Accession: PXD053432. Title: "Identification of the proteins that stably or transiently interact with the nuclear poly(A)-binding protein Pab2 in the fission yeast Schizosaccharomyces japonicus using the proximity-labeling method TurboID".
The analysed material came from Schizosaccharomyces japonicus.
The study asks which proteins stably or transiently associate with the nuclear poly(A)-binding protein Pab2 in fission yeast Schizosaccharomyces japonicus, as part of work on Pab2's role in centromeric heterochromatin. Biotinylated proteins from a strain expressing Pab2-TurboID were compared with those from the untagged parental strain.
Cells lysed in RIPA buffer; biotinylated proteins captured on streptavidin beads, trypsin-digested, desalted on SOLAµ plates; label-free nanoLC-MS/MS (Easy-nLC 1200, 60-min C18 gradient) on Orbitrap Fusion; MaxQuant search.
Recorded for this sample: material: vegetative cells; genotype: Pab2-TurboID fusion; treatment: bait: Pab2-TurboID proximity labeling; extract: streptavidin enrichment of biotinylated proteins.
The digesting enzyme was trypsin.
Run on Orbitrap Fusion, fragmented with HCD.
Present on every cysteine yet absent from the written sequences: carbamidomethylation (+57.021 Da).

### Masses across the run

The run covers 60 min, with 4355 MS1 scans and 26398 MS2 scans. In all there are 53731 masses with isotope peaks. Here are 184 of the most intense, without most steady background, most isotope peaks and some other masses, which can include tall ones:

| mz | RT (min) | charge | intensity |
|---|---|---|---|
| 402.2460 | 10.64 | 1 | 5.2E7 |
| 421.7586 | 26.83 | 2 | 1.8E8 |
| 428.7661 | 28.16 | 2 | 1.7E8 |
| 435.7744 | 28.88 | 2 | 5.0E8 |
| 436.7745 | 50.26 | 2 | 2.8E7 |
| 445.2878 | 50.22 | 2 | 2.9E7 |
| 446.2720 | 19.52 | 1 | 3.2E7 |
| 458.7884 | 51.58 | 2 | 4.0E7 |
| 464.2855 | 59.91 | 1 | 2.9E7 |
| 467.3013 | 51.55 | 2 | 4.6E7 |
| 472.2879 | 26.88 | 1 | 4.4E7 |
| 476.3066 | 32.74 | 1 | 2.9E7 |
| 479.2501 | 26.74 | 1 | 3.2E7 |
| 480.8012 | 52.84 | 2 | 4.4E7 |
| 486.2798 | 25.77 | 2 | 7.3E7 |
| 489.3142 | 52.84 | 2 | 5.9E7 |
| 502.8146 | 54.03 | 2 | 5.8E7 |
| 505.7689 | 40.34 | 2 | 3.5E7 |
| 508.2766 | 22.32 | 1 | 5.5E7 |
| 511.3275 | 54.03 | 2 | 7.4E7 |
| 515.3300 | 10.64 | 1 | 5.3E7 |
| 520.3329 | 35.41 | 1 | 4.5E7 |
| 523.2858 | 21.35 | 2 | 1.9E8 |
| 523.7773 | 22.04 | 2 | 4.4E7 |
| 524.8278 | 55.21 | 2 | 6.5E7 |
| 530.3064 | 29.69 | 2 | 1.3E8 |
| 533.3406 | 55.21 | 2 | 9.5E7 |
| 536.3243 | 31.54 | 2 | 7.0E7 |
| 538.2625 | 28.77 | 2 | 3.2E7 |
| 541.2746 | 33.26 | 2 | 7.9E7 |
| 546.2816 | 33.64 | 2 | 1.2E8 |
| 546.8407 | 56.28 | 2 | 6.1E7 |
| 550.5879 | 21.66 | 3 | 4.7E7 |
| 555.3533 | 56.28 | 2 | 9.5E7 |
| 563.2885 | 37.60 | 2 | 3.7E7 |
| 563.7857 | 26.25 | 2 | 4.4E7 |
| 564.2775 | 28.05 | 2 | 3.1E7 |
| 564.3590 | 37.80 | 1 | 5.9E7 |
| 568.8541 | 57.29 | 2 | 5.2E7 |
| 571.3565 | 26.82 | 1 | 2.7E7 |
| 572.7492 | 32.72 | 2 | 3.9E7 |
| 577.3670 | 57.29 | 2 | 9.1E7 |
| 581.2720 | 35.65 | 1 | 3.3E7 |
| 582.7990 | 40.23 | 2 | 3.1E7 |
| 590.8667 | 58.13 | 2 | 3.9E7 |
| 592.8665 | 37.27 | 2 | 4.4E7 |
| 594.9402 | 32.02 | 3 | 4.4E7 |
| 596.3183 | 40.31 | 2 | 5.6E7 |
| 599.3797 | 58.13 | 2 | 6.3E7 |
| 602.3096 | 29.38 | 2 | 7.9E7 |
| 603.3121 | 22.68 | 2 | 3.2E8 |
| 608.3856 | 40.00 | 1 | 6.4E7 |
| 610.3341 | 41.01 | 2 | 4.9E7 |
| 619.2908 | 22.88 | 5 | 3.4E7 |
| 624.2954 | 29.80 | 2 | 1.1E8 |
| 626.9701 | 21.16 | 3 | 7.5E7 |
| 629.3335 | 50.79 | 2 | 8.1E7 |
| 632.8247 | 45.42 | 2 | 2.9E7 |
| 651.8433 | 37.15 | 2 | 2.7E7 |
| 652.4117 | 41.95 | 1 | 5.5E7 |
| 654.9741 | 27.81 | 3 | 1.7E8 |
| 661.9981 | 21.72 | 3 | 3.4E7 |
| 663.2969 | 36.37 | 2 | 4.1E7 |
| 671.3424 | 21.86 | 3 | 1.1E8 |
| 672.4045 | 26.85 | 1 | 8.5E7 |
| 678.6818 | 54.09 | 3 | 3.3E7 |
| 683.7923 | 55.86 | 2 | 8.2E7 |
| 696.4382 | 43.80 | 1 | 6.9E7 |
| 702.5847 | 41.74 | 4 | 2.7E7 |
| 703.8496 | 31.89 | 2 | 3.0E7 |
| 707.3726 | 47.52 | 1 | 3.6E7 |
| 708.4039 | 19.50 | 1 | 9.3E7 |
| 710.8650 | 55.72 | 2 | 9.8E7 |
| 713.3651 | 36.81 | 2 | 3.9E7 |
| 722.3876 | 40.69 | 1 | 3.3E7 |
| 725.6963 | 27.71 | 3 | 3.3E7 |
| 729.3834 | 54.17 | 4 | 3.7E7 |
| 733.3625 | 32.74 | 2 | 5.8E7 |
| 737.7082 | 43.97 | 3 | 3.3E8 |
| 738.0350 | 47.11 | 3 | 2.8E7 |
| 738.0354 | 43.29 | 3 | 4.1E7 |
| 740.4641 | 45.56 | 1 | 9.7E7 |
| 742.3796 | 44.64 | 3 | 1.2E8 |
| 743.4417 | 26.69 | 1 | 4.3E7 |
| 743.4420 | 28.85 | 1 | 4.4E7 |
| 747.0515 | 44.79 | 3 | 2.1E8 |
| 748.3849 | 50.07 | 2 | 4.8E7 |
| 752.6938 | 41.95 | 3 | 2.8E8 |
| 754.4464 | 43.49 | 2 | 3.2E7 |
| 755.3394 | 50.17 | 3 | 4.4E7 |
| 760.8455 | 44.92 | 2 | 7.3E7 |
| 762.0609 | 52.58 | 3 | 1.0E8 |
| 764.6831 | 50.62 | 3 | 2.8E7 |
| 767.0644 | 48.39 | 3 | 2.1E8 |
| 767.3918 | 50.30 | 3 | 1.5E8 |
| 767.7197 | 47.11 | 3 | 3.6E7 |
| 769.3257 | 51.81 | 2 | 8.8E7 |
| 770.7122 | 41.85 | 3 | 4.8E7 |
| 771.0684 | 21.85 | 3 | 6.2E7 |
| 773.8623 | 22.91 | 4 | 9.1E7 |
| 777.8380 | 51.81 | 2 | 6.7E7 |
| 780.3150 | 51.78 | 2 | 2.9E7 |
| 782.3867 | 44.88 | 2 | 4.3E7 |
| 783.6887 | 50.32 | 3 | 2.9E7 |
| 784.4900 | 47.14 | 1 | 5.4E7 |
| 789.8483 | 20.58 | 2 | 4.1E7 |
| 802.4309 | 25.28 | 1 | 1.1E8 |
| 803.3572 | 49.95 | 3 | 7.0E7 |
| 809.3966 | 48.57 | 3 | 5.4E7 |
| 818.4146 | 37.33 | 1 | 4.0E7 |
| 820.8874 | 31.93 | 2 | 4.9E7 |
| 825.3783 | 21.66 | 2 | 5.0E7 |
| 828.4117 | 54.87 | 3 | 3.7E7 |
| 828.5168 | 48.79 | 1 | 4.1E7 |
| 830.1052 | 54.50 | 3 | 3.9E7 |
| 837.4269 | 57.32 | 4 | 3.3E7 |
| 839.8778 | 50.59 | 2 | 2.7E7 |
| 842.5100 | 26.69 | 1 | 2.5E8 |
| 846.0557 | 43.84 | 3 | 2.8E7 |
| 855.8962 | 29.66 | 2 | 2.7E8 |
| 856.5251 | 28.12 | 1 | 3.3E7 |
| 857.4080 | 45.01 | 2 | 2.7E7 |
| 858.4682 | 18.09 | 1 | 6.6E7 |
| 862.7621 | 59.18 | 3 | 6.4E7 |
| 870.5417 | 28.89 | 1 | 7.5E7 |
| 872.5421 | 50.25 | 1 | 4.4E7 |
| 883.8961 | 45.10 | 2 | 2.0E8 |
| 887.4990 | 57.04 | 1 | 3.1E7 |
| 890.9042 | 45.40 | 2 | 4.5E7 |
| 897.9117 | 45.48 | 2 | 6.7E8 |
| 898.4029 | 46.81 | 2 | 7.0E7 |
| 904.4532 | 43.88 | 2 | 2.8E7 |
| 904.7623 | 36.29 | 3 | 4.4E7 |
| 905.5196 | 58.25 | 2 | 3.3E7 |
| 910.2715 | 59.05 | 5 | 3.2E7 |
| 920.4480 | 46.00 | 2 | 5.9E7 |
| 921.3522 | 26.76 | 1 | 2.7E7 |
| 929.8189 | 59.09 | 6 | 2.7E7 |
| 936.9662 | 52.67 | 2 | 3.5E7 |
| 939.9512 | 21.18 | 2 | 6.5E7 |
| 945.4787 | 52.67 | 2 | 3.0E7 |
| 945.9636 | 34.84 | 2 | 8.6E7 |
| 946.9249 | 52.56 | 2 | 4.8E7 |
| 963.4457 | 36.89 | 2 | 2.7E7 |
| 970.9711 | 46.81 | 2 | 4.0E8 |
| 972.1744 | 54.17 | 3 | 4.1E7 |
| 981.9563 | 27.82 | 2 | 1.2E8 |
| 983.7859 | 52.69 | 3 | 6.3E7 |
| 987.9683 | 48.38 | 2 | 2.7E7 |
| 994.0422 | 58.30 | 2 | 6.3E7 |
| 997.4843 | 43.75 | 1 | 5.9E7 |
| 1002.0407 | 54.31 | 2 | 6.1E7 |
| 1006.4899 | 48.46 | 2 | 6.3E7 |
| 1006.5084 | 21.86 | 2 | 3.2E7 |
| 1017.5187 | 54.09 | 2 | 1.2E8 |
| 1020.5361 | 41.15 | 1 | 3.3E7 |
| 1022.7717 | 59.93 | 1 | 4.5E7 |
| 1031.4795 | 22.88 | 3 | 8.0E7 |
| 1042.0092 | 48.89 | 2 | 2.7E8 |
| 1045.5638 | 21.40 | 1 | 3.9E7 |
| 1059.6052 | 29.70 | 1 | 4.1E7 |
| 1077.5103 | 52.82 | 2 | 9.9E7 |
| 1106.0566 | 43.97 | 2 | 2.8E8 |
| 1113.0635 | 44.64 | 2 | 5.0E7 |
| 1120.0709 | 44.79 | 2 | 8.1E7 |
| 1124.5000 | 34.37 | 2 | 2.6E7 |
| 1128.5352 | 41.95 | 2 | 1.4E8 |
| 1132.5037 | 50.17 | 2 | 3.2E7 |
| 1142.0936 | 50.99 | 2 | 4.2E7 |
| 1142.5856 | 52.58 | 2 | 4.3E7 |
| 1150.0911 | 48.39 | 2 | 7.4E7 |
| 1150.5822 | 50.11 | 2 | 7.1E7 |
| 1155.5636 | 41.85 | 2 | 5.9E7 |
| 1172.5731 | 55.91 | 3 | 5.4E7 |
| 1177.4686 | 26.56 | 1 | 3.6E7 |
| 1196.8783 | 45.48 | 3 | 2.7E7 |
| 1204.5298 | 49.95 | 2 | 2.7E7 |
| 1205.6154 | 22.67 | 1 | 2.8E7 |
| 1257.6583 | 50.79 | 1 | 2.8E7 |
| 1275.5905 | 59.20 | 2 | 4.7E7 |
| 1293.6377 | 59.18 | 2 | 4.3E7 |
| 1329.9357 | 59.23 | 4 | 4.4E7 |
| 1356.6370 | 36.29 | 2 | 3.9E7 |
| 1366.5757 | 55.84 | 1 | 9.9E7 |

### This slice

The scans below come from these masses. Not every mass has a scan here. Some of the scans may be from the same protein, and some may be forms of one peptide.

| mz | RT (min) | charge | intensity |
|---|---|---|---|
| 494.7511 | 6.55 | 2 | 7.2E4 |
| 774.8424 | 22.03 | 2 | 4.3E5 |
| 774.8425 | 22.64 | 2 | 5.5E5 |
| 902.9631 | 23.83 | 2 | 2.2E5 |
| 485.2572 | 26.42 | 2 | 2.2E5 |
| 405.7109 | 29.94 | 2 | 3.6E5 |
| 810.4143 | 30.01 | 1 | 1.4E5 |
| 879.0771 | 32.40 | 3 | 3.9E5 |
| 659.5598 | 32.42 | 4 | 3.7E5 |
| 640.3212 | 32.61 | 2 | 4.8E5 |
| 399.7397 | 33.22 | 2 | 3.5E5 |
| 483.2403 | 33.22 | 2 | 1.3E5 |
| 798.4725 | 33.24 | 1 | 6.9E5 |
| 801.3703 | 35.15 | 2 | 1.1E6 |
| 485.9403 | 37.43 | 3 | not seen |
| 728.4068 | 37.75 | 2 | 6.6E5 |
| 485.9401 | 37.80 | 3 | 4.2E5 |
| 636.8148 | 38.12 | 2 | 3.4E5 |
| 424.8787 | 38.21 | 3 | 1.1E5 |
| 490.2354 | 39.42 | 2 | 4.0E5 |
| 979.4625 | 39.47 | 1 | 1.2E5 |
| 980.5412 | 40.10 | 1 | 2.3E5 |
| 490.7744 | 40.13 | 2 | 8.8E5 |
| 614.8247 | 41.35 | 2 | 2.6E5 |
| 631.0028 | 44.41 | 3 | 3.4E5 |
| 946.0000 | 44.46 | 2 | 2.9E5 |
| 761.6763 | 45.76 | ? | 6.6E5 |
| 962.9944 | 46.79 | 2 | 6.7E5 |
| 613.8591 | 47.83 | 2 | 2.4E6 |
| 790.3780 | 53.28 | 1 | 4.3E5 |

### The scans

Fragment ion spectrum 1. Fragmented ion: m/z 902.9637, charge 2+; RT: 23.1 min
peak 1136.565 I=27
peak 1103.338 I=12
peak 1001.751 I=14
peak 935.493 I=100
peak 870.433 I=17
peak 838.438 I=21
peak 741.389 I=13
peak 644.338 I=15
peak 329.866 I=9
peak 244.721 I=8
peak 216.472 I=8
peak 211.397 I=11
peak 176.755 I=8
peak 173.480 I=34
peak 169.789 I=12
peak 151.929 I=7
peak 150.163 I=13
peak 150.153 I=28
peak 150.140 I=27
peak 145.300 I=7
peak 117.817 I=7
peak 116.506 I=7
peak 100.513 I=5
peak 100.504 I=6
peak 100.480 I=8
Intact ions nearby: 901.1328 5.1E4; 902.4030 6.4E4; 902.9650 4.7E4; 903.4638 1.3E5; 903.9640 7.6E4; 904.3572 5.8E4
Explained peaks: y6 (644.338) | y7 (741.389) | y8 (838.438) | y9 (935.493) | y11 (1136.565) | b9 (870.433)
Best hit: APTASQISNPPPPPSSTR
Assignment confidence: fairly high, 90%
Protein: Protein kinase inhibitor (pil1, B6K0R7)

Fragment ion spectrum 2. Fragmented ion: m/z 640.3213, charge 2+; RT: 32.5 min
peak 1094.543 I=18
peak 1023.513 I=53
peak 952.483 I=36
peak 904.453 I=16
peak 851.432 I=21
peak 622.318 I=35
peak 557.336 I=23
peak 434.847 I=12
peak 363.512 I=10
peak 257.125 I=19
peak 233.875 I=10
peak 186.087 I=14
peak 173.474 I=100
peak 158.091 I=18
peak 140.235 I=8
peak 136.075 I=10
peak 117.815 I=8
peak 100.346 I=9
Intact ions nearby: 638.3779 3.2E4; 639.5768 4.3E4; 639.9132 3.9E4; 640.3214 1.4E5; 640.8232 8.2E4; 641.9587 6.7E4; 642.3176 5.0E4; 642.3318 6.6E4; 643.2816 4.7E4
Explained peaks: y5 (557.336) | y7 (851.432) | y8 (952.483) | y9 (1023.513) | y10 (1094.543) | b2 (186.087) | b3 (257.125) | a2 (158.091)
Best hit: NAAATFM(ox)PELAK
Assignment confidence: fairly high, 90%
Protein: Protein kinase inhibitor (pil1, B6K0R7)

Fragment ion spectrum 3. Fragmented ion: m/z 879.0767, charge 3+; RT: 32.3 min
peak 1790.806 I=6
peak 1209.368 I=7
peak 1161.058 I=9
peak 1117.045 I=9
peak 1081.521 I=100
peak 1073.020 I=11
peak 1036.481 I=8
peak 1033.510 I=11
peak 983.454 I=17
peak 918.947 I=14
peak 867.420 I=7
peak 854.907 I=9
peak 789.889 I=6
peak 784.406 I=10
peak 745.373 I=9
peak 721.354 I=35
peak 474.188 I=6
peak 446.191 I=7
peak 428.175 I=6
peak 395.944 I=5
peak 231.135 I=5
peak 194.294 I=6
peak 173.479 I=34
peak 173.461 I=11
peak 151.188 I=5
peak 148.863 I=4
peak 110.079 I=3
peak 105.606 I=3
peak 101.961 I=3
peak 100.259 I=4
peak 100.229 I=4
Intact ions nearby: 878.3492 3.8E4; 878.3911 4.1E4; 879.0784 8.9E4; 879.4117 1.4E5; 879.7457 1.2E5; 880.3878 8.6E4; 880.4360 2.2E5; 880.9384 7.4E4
Explained peaks: y7 (784.406) | y9 (1036.481) | y15^2+ (854.907) | y16^2+ (918.947) | y17^2+ (983.454) | y19^2+ (1081.521) | y20^2+ (1117.045) | b5 (474.188) | y19-NH3^2+ (1073.020) | a5 (446.191)
Best hit: GEESAPVEQMNQLSVHDGQVHTSR
Assignment confidence: fairly high, 90%
Protein: Protein kinase inhibitor (pil1, B6K0R7)

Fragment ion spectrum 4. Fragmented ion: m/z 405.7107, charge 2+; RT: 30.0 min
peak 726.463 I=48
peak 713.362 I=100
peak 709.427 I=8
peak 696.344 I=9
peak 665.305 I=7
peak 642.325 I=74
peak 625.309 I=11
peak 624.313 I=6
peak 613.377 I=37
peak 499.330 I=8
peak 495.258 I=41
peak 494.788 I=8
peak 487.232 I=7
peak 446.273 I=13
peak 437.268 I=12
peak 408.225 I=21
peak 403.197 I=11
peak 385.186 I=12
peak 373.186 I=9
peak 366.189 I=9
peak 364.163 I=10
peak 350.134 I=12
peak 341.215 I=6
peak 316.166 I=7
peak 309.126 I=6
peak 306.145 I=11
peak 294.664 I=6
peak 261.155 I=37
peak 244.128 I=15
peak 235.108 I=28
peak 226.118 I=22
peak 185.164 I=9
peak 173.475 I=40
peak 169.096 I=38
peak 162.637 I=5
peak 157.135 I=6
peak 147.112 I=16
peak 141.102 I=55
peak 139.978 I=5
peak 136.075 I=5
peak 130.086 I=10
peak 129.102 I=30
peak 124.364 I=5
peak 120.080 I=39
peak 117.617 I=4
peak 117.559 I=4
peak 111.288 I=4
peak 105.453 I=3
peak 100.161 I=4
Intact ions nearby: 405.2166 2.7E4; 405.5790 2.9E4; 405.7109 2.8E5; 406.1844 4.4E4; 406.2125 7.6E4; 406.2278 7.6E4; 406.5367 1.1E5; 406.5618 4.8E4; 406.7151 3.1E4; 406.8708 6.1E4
Explained peaks: y1 (147.112) | y2 (261.155) | y3 (408.225) | y4 (495.258) | y5 (642.325) | y6 (713.362) | b2 (169.096) | b3 (316.166) | b4 (403.197) | y1-H2O (129.102) | y1-NH3 (130.086) | y2-NH3 (244.128) | y5-H2O (624.313) | b4-H2O (385.186) | a2 (141.102) | int. FS (235.108) | int. AFS (306.145) | immonium F (120.080)
Best hit: PAFSFNK
Assignment confidence: high, 99%
Protein: Nucleoporin Nup61 (nup61, B6K6F2)

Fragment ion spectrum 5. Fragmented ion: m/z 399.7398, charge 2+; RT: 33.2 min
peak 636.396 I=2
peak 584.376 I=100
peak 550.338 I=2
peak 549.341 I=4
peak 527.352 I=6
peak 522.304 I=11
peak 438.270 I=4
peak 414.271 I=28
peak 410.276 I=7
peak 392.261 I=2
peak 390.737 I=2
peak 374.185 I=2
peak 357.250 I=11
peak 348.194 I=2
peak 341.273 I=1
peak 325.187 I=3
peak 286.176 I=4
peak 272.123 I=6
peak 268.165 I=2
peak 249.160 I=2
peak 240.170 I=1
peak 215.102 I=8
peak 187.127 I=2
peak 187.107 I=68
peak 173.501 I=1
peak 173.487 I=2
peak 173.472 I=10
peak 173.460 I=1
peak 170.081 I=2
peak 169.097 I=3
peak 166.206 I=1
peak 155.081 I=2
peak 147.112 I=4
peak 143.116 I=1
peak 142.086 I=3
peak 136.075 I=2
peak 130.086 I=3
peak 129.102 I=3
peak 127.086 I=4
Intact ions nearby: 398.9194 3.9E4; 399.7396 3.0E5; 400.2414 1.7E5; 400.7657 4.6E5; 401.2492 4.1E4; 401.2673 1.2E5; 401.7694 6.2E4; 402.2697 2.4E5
Explained peaks: y1 (147.112) | y3 (357.250) | y4 (414.271) | y5 (527.352) | y6 (584.376) | b2 (215.102) | b3 (272.123) | y1-H2O (129.102) | y1-NH3 (130.086) | a2 (187.107) | p-H2O^2+ (390.737) | int. GP-CO (127.086) | int. GP (155.081) | int. LGP (268.165) | int. GLGP (325.187)
Best hit: DVGLGPLK
Assignment confidence: high, 99%
Protein: Nucleoporin Nup61 (nup61, B6K6F2)

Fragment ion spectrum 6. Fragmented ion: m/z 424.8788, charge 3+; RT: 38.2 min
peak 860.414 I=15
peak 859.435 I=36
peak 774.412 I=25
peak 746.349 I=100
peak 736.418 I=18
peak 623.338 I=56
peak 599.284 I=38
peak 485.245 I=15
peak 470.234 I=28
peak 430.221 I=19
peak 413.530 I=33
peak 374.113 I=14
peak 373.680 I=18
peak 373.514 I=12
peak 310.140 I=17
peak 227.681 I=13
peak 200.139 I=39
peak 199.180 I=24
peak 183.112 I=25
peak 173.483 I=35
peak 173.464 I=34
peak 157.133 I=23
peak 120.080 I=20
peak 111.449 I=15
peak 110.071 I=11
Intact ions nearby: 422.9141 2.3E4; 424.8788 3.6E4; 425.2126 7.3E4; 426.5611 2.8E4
Explained peaks: y4 (470.234) | y5 (599.284) | y6 (746.349) | y6^2+ (373.680) | y7 (859.435) | y7^2+ (430.221) | a2 (200.139) | immonium H (110.071) | immonium F (120.080)
Best hit: NLDALFEHGEK
Assignment confidence: fairly high, 85%
Other possibilities: other (very low, 15%)
Protein: Protein kinase inhibitor (pil1, B6K0R7)

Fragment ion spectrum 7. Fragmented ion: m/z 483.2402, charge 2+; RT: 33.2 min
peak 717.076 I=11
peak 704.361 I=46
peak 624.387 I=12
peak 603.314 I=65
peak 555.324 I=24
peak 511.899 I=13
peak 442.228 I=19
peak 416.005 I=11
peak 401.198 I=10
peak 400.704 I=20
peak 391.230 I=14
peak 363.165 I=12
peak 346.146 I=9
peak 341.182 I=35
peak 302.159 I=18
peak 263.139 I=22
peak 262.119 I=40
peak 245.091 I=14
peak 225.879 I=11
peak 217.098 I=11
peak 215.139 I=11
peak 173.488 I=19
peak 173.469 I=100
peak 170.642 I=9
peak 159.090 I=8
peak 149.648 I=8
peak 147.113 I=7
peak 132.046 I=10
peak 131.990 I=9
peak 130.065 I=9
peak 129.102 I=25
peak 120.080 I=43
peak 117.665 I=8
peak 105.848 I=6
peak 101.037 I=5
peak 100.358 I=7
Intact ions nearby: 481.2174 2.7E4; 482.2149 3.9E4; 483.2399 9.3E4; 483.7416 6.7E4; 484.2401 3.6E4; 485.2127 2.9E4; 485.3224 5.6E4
Explained peaks: y2 (263.139) | y3 (391.230) | y5 (603.314) | y5^2+ (302.159) | y6 (704.361) | b2 (262.119) | b3 (363.165) | b7^2+ (400.704) | y7-NH3^2+ (401.198) | b2-NH3 (245.091) | int. PDK (341.182) | int. TPDK (442.228) | immonium F (120.080)
Best hit: FNTPDKPF
Assignment confidence: fairly high, 95%
Protein: Nucleoporin Nup61 (nup61, B6K6F2)

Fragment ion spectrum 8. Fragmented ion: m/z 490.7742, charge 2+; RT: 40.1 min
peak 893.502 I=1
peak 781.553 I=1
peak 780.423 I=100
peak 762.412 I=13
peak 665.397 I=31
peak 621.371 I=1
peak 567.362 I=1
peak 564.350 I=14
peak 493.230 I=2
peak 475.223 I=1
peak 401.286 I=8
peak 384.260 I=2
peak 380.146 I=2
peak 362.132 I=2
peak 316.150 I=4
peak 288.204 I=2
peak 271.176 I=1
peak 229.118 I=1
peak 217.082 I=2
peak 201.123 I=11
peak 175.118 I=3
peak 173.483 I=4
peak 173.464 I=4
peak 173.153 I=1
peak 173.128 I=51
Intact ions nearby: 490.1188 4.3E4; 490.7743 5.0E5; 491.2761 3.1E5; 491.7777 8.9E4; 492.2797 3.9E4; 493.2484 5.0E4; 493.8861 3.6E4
Explained peaks: y1 (175.118) | y2 (288.204) | y3 (401.286) | y4 (564.350) | y5 (665.397) | y6 (780.423) | y7 (893.502) | b2 (201.123) | b3 (316.150) | y2-NH3 (271.176) | y3-NH3 (384.260) | y6-H2O (762.412) | a2 (173.128) | int. DT (217.082) | int. LD (229.118) | int. DTY-H2O (362.132) | int. DTY (380.146) | int. LDTY (493.230)
Best hit: SLDTYLIR
Assignment confidence: high, 99%
Protein: Nucleoporin Nup61 (nup61, B6K6F2)

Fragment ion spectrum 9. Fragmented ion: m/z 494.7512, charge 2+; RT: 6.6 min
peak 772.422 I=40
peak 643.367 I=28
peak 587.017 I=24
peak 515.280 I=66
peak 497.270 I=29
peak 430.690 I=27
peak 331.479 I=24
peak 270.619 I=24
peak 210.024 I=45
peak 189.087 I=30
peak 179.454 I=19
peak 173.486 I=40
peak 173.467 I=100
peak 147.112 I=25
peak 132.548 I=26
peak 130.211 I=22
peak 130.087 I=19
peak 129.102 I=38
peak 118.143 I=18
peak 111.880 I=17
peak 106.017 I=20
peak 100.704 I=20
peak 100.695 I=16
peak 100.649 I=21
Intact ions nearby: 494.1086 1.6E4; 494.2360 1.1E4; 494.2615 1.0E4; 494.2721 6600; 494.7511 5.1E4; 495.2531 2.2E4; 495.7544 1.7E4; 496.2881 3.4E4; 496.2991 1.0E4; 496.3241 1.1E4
Explained peaks: y1 (147.112) | y5 (515.280) | y6 (643.367) | y7 (772.422) | y1-H2O (129.102) | y1-NH3 (130.087) | y5-H2O (497.270) | a2 (189.087)
Best hit: SEEKPAAEK
Assignment confidence: fairly high, 95%
Protein: Nucleoporin Nup61 (nup61, B6K6F2)

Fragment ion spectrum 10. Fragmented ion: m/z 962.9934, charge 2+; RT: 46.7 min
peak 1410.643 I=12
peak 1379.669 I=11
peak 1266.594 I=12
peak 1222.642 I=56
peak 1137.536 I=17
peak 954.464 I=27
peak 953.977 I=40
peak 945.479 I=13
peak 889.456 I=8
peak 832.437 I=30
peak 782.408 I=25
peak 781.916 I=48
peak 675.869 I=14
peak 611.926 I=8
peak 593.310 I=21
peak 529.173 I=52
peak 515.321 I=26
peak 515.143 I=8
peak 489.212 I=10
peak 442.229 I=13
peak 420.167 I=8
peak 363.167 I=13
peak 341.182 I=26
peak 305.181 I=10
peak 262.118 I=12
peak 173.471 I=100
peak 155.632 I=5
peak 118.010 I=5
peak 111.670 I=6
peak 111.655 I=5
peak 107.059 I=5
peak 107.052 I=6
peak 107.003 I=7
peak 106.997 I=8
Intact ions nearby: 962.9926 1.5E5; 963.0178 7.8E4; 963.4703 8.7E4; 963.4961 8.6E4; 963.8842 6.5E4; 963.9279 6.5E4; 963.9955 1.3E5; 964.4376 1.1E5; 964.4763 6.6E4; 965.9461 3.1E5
Relative to scan 7, this peptide measures about 959.51 Da heavier. Recurring here: that scan's b2 and b3. Shifted by that mass, divided by the ion's charge: that scan's y2 to 1222.642 (y11 here), y5^2+ to 781.916 (y14^2+ here).
Explained peaks: y3 (305.181) | y5 (515.321) | y11 (1222.642) | y12^2+ (675.869) | y14^2+ (781.916) | y15^2+ (832.437) | y16^2+ (889.456) | b2 (262.118) | b3 (363.167) | b12 (1410.643) | p-H2O^2+ (953.977) | p-NH3^2+ (954.464) | int. PDK (341.182) | int. TPDK (442.229)
Best hit: FNTPDKPFTFTNPLSAK
Assignment confidence: fairly high, 90%
Protein: Nucleoporin Nup61 (nup61, B6K6F2)

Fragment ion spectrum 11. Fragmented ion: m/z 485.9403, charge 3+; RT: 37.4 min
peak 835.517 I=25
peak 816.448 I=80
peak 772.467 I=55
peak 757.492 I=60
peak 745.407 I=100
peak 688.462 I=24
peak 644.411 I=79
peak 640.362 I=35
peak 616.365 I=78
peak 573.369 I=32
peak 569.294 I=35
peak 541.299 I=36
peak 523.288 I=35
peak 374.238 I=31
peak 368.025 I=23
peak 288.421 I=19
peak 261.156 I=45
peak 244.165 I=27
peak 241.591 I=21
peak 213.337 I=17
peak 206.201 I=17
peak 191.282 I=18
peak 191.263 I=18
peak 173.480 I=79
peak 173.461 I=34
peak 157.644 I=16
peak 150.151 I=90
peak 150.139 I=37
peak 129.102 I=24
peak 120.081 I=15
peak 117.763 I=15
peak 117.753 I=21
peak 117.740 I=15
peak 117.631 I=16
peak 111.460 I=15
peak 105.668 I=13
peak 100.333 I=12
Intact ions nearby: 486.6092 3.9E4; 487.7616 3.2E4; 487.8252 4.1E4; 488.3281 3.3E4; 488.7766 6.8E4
Explained peaks: y2 (261.156) | y3 (374.238) | y4^2+ (244.165) | y5 (616.365) | y6 (745.407) | y7 (816.448) | b5 (541.299) | b6 (640.362) | y1-H2O (129.102) | b5-H2O (523.288)
Best hit: VKEPSVAEELLNK
Assignment confidence: high, 99%
Protein: Nucleoporin Nup61 (nup61, B6K6F2)

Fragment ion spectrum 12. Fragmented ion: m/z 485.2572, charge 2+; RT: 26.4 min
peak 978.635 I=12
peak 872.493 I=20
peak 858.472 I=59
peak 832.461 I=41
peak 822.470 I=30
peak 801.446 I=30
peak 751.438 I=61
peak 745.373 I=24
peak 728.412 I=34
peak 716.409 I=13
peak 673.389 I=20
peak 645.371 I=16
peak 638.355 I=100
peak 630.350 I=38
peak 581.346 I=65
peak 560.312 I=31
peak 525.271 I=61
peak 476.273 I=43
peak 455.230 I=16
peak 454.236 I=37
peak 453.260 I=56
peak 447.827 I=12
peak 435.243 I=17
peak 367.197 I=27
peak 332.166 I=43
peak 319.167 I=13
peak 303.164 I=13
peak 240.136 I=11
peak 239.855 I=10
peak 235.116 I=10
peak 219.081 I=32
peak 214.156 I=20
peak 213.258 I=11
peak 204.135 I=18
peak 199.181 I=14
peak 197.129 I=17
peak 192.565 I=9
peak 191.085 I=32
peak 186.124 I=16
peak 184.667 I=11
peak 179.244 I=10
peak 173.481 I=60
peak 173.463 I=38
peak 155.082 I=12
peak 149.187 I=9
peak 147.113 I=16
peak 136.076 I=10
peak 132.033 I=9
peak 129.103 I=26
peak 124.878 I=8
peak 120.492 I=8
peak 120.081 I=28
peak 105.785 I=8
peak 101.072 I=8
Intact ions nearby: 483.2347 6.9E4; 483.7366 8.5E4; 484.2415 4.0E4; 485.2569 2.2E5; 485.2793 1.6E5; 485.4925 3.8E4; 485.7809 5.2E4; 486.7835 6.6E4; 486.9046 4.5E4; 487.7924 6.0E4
Explained peaks: y1 (147.113) | y2 (204.135) | y3 (367.197) | y4 (454.236) | y5 (525.271) | y6 (638.355) | y7 (751.438) | y8 (822.470) | b2 (219.081) | b3 (332.166) | y1-H2O (129.103) | y2-H2O (186.124) | b2-CH4SO (155.082) | a2 (191.085) | p-CH4SO^2+ (453.260) | immonium Y (136.076)
Best hit: M(ox)ALIASYGK
Assignment confidence: high, 99%
Protein: Protein kinase inhibitor (pil1, B6K0R7)

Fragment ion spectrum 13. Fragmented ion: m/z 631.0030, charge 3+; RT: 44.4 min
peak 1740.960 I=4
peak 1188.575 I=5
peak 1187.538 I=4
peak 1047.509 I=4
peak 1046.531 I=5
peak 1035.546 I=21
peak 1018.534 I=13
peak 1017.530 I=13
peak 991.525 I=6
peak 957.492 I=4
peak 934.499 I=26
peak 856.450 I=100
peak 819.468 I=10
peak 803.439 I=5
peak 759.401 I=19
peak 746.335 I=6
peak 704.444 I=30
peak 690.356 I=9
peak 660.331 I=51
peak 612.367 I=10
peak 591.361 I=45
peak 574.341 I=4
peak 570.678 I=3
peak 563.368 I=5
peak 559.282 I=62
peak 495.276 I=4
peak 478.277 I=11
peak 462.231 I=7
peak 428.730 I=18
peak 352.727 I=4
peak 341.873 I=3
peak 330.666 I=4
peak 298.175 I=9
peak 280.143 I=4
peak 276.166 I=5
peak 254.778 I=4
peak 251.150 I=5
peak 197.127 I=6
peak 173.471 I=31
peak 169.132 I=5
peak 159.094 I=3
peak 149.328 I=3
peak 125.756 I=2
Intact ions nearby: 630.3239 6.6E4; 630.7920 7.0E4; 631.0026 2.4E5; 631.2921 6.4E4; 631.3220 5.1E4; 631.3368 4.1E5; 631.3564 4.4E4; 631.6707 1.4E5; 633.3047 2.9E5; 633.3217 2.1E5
Explained peaks: y2 (276.166) | y4 (462.231) | y5 (559.282) | y5^2+ (280.143) | y6 (660.331) | y6^2+ (330.666) | y7 (759.401) | y8 (856.450) | y8^2+ (428.730) | y9 (957.492) | b2 (251.150) | b4 (478.277) | b5 (591.361) | b6 (704.444) | b6^2+ (352.727) | b7 (819.468) | b8 (934.499) | b9 (1035.546) | b9-H2O (1017.530) | a5 (563.368) | int. PV-CO (169.132) | int. PV (197.127) | int. TPV (298.175) | b9-H2O isotope (1018.534)
Best hit: HLLNLIDDTPVTPGETR
Assignment confidence: high, 99%
Protein: Protein kinase inhibitor (pil1, B6K0R7)

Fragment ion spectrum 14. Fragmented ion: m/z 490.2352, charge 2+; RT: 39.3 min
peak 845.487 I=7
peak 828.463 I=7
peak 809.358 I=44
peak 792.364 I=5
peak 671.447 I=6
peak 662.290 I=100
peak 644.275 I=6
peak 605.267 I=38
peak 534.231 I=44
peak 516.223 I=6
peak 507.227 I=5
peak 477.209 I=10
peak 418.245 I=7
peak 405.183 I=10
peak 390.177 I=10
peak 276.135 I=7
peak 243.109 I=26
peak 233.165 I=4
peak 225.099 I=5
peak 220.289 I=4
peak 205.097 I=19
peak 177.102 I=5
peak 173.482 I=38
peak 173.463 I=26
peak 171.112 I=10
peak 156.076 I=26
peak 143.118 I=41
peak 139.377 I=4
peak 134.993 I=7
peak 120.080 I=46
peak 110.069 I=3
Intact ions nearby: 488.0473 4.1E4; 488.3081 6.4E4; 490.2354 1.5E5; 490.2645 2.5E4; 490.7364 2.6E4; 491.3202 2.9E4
Explained peaks: y1 (156.076) | y2 (243.109) | y3 (390.177) | y4 (477.209) | y5 (534.231) | y6 (605.267) | y7 (662.290) | y8 (809.358) | y8^2+ (405.183) | b2 (171.112) | y2-H2O (225.099) | y5-H2O (516.223) | y7-H2O (644.275) | a2 (143.118) | int. FG-CO (177.102) | int. FG (205.097) | int. FGA (276.135) | immonium H (110.069) | immonium F (120.080)
Best hit: GIFGAGSFSH
Assignment confidence: high, 99%
Protein: Protein kinase inhibitor (pil1, B6K0R7)

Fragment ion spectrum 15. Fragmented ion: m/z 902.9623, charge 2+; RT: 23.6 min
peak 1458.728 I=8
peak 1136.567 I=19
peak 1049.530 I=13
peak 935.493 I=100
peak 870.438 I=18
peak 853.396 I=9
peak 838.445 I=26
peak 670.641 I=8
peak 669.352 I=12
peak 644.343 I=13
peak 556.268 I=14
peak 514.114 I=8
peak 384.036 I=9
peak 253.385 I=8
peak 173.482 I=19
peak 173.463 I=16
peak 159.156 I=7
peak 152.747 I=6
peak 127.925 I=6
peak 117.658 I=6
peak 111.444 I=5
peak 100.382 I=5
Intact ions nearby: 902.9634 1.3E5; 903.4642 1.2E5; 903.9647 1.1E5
Same precursor as scan 1. The peaks in common include that scan's b9, y6, y8, y9 and y11.
Explained peaks: y6 (644.343) | y8 (838.445) | y9 (935.493) | y10 (1049.530) | y11 (1136.567) | b6 (556.268) | b7 (669.352) | b9 (870.438) | b9-NH3 (853.396)
Best hit: APTASQISNPPPPPSSTR
Assignment confidence: fairly high, 90%
Protein: Protein kinase inhibitor (pil1, B6K0R7)

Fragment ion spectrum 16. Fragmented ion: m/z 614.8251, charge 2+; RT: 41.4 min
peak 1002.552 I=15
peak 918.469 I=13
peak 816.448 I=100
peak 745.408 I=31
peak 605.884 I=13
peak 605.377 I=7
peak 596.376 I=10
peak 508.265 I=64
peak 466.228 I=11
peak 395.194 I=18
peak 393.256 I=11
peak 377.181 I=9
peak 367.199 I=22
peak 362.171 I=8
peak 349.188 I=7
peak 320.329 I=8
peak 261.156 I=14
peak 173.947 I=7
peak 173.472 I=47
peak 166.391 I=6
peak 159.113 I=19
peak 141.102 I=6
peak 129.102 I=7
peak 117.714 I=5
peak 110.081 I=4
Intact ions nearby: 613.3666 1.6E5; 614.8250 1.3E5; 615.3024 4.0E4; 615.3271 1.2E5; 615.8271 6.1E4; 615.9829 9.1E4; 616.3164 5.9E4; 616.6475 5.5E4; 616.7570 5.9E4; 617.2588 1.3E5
Against scan 11, this peptide measures about 227.16 Da lighter. Recurring here: that scan's y2, y6 and y7.
Explained peaks: y2 (261.156) | y6 (745.408) | y7 (816.448) | y9 (1002.552) | y1-H2O (129.102) | b4-H2O (395.194) | b5-H2O (466.228)
Best hit: EPSVAEELLNK
Assignment confidence: fairly high, 90%
Protein: Nucleoporin Nup61 (nup61, B6K6F2)

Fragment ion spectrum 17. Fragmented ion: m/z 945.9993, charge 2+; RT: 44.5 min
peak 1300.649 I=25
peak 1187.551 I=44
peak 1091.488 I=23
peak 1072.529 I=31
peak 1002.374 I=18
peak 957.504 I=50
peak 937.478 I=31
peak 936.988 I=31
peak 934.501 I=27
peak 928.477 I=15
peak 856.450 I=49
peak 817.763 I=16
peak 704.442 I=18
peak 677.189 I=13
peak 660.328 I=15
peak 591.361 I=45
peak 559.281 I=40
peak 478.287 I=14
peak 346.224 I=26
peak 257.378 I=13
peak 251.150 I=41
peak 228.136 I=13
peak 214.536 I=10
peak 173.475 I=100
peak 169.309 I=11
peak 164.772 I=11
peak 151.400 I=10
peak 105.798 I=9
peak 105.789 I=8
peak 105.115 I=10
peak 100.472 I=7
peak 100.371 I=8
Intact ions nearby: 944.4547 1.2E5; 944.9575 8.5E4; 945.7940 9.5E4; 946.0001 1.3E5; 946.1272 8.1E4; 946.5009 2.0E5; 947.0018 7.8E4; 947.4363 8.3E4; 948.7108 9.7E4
The same neutral mass as scan 13, at another charge and at about the same time. Recurring here: scan 13's b2, b5, b6, b8, y5, y6, y8 and y9.
Explained peaks: y5 (559.281) | y6 (660.328) | y8 (856.450) | y9 (957.504) | y10 (1072.529) | y11 (1187.551) | y12 (1300.649) | b2 (251.150) | b5 (591.361) | b6 (704.442) | b8 (934.501) | b3-H2O (346.224) | p-H2O^2+ (936.988) | p-NH3^2+ (937.478) | int. LN (228.136)
Best hit: HLLNLIDDTPVTPGETR
Assignment confidence: high, 99%
Protein: Protein kinase inhibitor (pil1, B6K0R7)

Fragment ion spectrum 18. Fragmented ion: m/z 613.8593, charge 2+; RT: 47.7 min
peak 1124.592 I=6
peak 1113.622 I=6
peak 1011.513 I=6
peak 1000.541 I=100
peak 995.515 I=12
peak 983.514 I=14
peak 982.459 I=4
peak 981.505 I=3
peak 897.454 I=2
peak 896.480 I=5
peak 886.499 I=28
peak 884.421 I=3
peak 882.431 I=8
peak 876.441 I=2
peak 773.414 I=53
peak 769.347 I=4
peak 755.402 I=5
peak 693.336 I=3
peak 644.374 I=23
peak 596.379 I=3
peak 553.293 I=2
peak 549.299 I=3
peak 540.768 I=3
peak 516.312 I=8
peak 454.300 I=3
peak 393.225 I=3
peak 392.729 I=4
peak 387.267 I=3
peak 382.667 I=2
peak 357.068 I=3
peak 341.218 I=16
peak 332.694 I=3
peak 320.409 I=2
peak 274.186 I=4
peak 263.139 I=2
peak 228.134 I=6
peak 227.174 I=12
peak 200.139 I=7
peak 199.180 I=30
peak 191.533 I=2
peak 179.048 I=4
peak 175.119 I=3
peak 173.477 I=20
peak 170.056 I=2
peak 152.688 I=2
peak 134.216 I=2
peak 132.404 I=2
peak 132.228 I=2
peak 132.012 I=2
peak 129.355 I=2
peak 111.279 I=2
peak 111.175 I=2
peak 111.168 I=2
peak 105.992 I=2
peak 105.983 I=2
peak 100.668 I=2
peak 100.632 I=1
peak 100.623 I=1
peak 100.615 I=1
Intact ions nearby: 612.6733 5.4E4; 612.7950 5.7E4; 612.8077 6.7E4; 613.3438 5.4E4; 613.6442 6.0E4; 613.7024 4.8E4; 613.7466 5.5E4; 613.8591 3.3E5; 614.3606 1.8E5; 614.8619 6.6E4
Explained peaks: y1 (175.119) | y2 (274.186) | y3 (387.267) | y4 (516.312) | y5 (644.374) | y6 (773.414) | y7 (886.499) | y8 (1000.541) | y9 (1113.622) | b2 (227.174) | b3 (341.218) | b4 (454.300) | y6-H2O (755.402) | y8-NH3 (983.514) | a2 (199.180) | int. IN-CO (200.139) | int. IN (228.134)
Best hit: LINLEQELVR
Assignment confidence: high, 99%
Protein: Protein kinase inhibitor (pil1, B6K0R7)

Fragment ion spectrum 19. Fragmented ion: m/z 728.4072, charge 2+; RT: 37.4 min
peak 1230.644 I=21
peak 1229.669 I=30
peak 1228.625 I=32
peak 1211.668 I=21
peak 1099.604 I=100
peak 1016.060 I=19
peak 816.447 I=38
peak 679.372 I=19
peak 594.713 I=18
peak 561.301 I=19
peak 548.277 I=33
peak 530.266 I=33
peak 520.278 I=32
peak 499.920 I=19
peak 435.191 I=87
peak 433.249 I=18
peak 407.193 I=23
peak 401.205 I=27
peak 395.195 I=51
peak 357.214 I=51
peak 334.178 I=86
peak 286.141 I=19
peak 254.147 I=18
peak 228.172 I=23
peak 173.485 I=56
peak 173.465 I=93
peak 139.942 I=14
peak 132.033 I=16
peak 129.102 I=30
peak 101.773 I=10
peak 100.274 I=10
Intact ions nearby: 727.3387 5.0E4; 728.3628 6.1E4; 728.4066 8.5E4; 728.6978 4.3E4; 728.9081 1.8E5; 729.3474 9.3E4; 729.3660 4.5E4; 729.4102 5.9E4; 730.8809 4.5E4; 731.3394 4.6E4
Explained peaks: y7 (816.447) | y10 (1099.604) | b2 (228.172) | b3 (357.214) | y1-H2O (129.102)
Best hit: VKEPSVAEELLNK
Assignment confidence: fairly high, 90%
Protein: Nucleoporin Nup61 (nup61, B6K6F2)

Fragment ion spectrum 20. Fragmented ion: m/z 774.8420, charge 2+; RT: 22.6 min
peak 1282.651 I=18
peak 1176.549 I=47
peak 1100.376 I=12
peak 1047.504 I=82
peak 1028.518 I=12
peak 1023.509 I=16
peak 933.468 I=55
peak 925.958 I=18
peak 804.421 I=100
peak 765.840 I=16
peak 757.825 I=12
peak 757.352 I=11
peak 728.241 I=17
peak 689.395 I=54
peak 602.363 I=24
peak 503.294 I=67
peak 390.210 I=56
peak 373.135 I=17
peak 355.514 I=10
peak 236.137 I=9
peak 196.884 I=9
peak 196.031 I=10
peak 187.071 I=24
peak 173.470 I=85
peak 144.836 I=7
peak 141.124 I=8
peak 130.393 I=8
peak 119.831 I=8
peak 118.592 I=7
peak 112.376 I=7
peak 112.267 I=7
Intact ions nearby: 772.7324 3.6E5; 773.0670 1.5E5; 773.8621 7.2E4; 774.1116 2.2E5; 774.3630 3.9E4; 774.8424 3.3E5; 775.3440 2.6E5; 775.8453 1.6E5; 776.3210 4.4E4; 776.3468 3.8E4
Explained peaks: y3 (390.210) | y4 (503.294) | y5 (602.363) | y6 (689.395) | y7 (804.421) | y8 (933.468) | y9 (1047.504) | y10 (1176.549) | b2 (187.071) | b4 (373.135) | b7-NH3 (728.241) | p-H2O^2+ (765.840)
Best hit: GEGEENEDSVINTR
Assignment confidence: high, 99%
Protein: Nucleoporin Nup61 (nup61, B6K6F2)

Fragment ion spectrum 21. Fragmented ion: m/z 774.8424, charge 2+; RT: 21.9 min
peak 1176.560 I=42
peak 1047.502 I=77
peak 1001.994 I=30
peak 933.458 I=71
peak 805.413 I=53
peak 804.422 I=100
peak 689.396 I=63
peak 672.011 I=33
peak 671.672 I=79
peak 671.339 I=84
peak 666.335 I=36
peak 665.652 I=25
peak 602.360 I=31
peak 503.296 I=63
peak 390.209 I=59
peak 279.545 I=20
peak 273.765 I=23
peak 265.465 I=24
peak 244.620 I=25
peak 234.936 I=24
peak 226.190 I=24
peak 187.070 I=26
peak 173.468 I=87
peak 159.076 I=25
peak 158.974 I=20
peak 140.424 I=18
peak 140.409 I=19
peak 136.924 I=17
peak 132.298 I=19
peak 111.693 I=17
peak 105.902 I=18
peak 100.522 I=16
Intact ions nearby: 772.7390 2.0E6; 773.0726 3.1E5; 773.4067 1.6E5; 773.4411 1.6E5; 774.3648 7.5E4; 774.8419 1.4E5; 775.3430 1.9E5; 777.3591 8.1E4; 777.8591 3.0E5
The same precursor as scan 20. The peaks in common include scan 20's y3, y4, y5, y6, y7, y8, y9 and y10.
Explained peaks: y3 (390.209) | y4 (503.296) | y5 (602.360) | y6 (689.396) | y7 (804.422) | y8 (933.458) | y9 (1047.502) | y10 (1176.560) | b2 (187.070) | a2 (159.076)
Best hit: GEGEENEDSVINTR
Assignment confidence: high, 99%
Protein: Nucleoporin Nup61 (nup61, B6K6F2)

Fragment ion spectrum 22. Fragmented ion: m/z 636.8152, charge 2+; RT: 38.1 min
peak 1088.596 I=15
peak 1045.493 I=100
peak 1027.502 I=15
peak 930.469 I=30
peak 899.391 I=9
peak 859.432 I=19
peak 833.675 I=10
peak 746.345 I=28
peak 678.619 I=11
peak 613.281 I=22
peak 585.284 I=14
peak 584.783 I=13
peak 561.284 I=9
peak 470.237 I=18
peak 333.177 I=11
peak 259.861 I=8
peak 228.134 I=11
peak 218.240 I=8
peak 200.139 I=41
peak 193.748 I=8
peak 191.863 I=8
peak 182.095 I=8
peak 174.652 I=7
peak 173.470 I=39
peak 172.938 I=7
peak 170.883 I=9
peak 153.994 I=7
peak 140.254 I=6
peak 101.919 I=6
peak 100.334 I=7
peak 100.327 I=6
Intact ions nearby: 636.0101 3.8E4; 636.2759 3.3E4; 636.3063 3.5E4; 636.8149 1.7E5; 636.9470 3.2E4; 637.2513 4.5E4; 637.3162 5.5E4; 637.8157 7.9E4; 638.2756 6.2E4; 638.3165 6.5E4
The same neutral mass as scan 6, at another charge and at about the same time. Shared peaks include scan 6's y4, y6 and y7.
Explained peaks: y3 (333.177) | y4 (470.237) | y6 (746.345) | y7 (859.432) | y8 (930.469) | y9 (1045.493) | b2 (228.134) | a2 (200.139)
Best hit: NLDALFEHGEK
Assignment confidence: high, 99%
Protein: Protein kinase inhibitor (pil1, B6K0R7)

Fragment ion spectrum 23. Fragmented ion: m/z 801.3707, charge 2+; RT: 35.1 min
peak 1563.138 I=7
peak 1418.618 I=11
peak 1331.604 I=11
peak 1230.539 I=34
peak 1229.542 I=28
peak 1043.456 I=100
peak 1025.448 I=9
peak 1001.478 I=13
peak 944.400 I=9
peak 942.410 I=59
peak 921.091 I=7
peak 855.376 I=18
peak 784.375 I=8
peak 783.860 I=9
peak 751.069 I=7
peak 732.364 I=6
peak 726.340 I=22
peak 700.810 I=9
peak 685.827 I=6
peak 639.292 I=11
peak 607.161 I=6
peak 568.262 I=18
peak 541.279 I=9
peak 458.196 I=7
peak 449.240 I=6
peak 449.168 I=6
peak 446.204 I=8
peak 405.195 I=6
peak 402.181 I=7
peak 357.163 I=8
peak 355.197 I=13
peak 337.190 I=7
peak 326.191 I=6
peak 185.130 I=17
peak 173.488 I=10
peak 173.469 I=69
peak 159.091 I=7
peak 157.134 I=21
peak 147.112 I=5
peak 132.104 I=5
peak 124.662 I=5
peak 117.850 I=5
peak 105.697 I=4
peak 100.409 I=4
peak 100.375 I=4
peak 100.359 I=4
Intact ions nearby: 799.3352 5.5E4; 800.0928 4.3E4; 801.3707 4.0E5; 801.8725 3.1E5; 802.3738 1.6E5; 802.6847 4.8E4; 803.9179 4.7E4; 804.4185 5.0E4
Explained peaks: y1 (147.112) | y3 (405.195) | y4 (568.262) | y5 (639.292) | y6 (726.340) | y7 (855.376) | y8 (942.410) | y9 (1043.456) | y10 (1229.542) | b2 (185.130) | y9-H2O (1025.448) | y12-NH3^2+ (700.810) | b4-H2O (355.197) | b5-H2O (541.279) | a2 (157.134) | immonium W (159.091) | y10 isotope (1230.539)
Best hit: ALSTWTSESAYEEK
Assignment confidence: high, 99%
Protein: Protein kinase inhibitor (pil1, B6K0R7)

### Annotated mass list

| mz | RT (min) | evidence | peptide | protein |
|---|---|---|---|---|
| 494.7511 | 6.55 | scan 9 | SEEKPAAEK | nup61 |
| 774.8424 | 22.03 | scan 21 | GEGEENEDSVINTR | nup61 |
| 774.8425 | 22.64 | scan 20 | GEGEENEDSVINTR | nup61 |
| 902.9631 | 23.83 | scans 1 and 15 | APTASQISNPPPPPSSTR | pil1 |
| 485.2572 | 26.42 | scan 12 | M(ox)ALIASYGK | pil1 |
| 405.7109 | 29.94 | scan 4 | PAFSFNK | nup61 |
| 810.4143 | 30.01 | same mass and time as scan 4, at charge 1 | PAFSFNK | nup61 |
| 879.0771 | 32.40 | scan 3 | GEESAPVEQMNQLSVHDGQVHTSR | pil1 |
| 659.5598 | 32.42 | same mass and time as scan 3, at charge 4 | GEESAPVEQMNQLSVHDGQVHTSR | pil1 |
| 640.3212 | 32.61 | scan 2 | NAAATFM(ox)PELAK | pil1 |
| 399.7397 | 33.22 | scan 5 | DVGLGPLK | nup61 |
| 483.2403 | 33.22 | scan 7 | FNTPDKPF | nup61 |
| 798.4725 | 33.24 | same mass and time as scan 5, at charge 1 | DVGLGPLK | nup61 |
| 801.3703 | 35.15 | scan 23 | ALSTWTSESAYEEK | pil1 |
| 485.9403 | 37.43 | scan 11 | VKEPSVAEELLNK | nup61 |
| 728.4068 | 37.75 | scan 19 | VKEPSVAEELLNK | nup61 |
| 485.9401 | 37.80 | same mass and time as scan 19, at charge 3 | VKEPSVAEELLNK | nup61 |
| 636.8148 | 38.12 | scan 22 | NLDALFEHGEK | pil1 |
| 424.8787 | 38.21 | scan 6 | NLDALFEHGEK | pil1 |
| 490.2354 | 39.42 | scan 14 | GIFGAGSFSH | pil1 |
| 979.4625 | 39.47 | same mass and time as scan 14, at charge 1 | GIFGAGSFSH | pil1 |
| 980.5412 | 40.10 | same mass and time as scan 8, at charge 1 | SLDTYLIR | nup61 |
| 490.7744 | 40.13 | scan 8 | SLDTYLIR | nup61 |
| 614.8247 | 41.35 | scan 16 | EPSVAEELLNK | nup61 |
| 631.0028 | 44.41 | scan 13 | HLLNLIDDTPVTPGETR | pil1 |
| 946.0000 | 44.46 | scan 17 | HLLNLIDDTPVTPGETR | pil1 |
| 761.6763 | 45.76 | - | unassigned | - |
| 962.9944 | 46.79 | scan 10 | FNTPDKPFTFTNPLSAK | nup61 |
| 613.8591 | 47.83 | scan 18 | LINLEQELVR | pil1 |
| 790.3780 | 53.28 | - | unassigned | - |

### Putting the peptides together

- Scans 1, 2, 3, 6, 12, 13, 14, 15, 17, 18, 22 and 23: 9 peptides of Protein kinase inhibitor (pil1, B6K0R7). These scans cover residues 12-29, 33-42, 47-58, 168-177, 204-240, 259-272 and 290-313 of its 360 residues.
- Scans 4, 5, 7, 8, 9, 10, 11, 16, 19, 20 and 21: 9 peptides of Nucleoporin Nup61 (nup61, B6K6F2). These scans cover residues 277-293, 318-324, 329-337, 375-388, 403-410 and 463-483 of its 489 residues.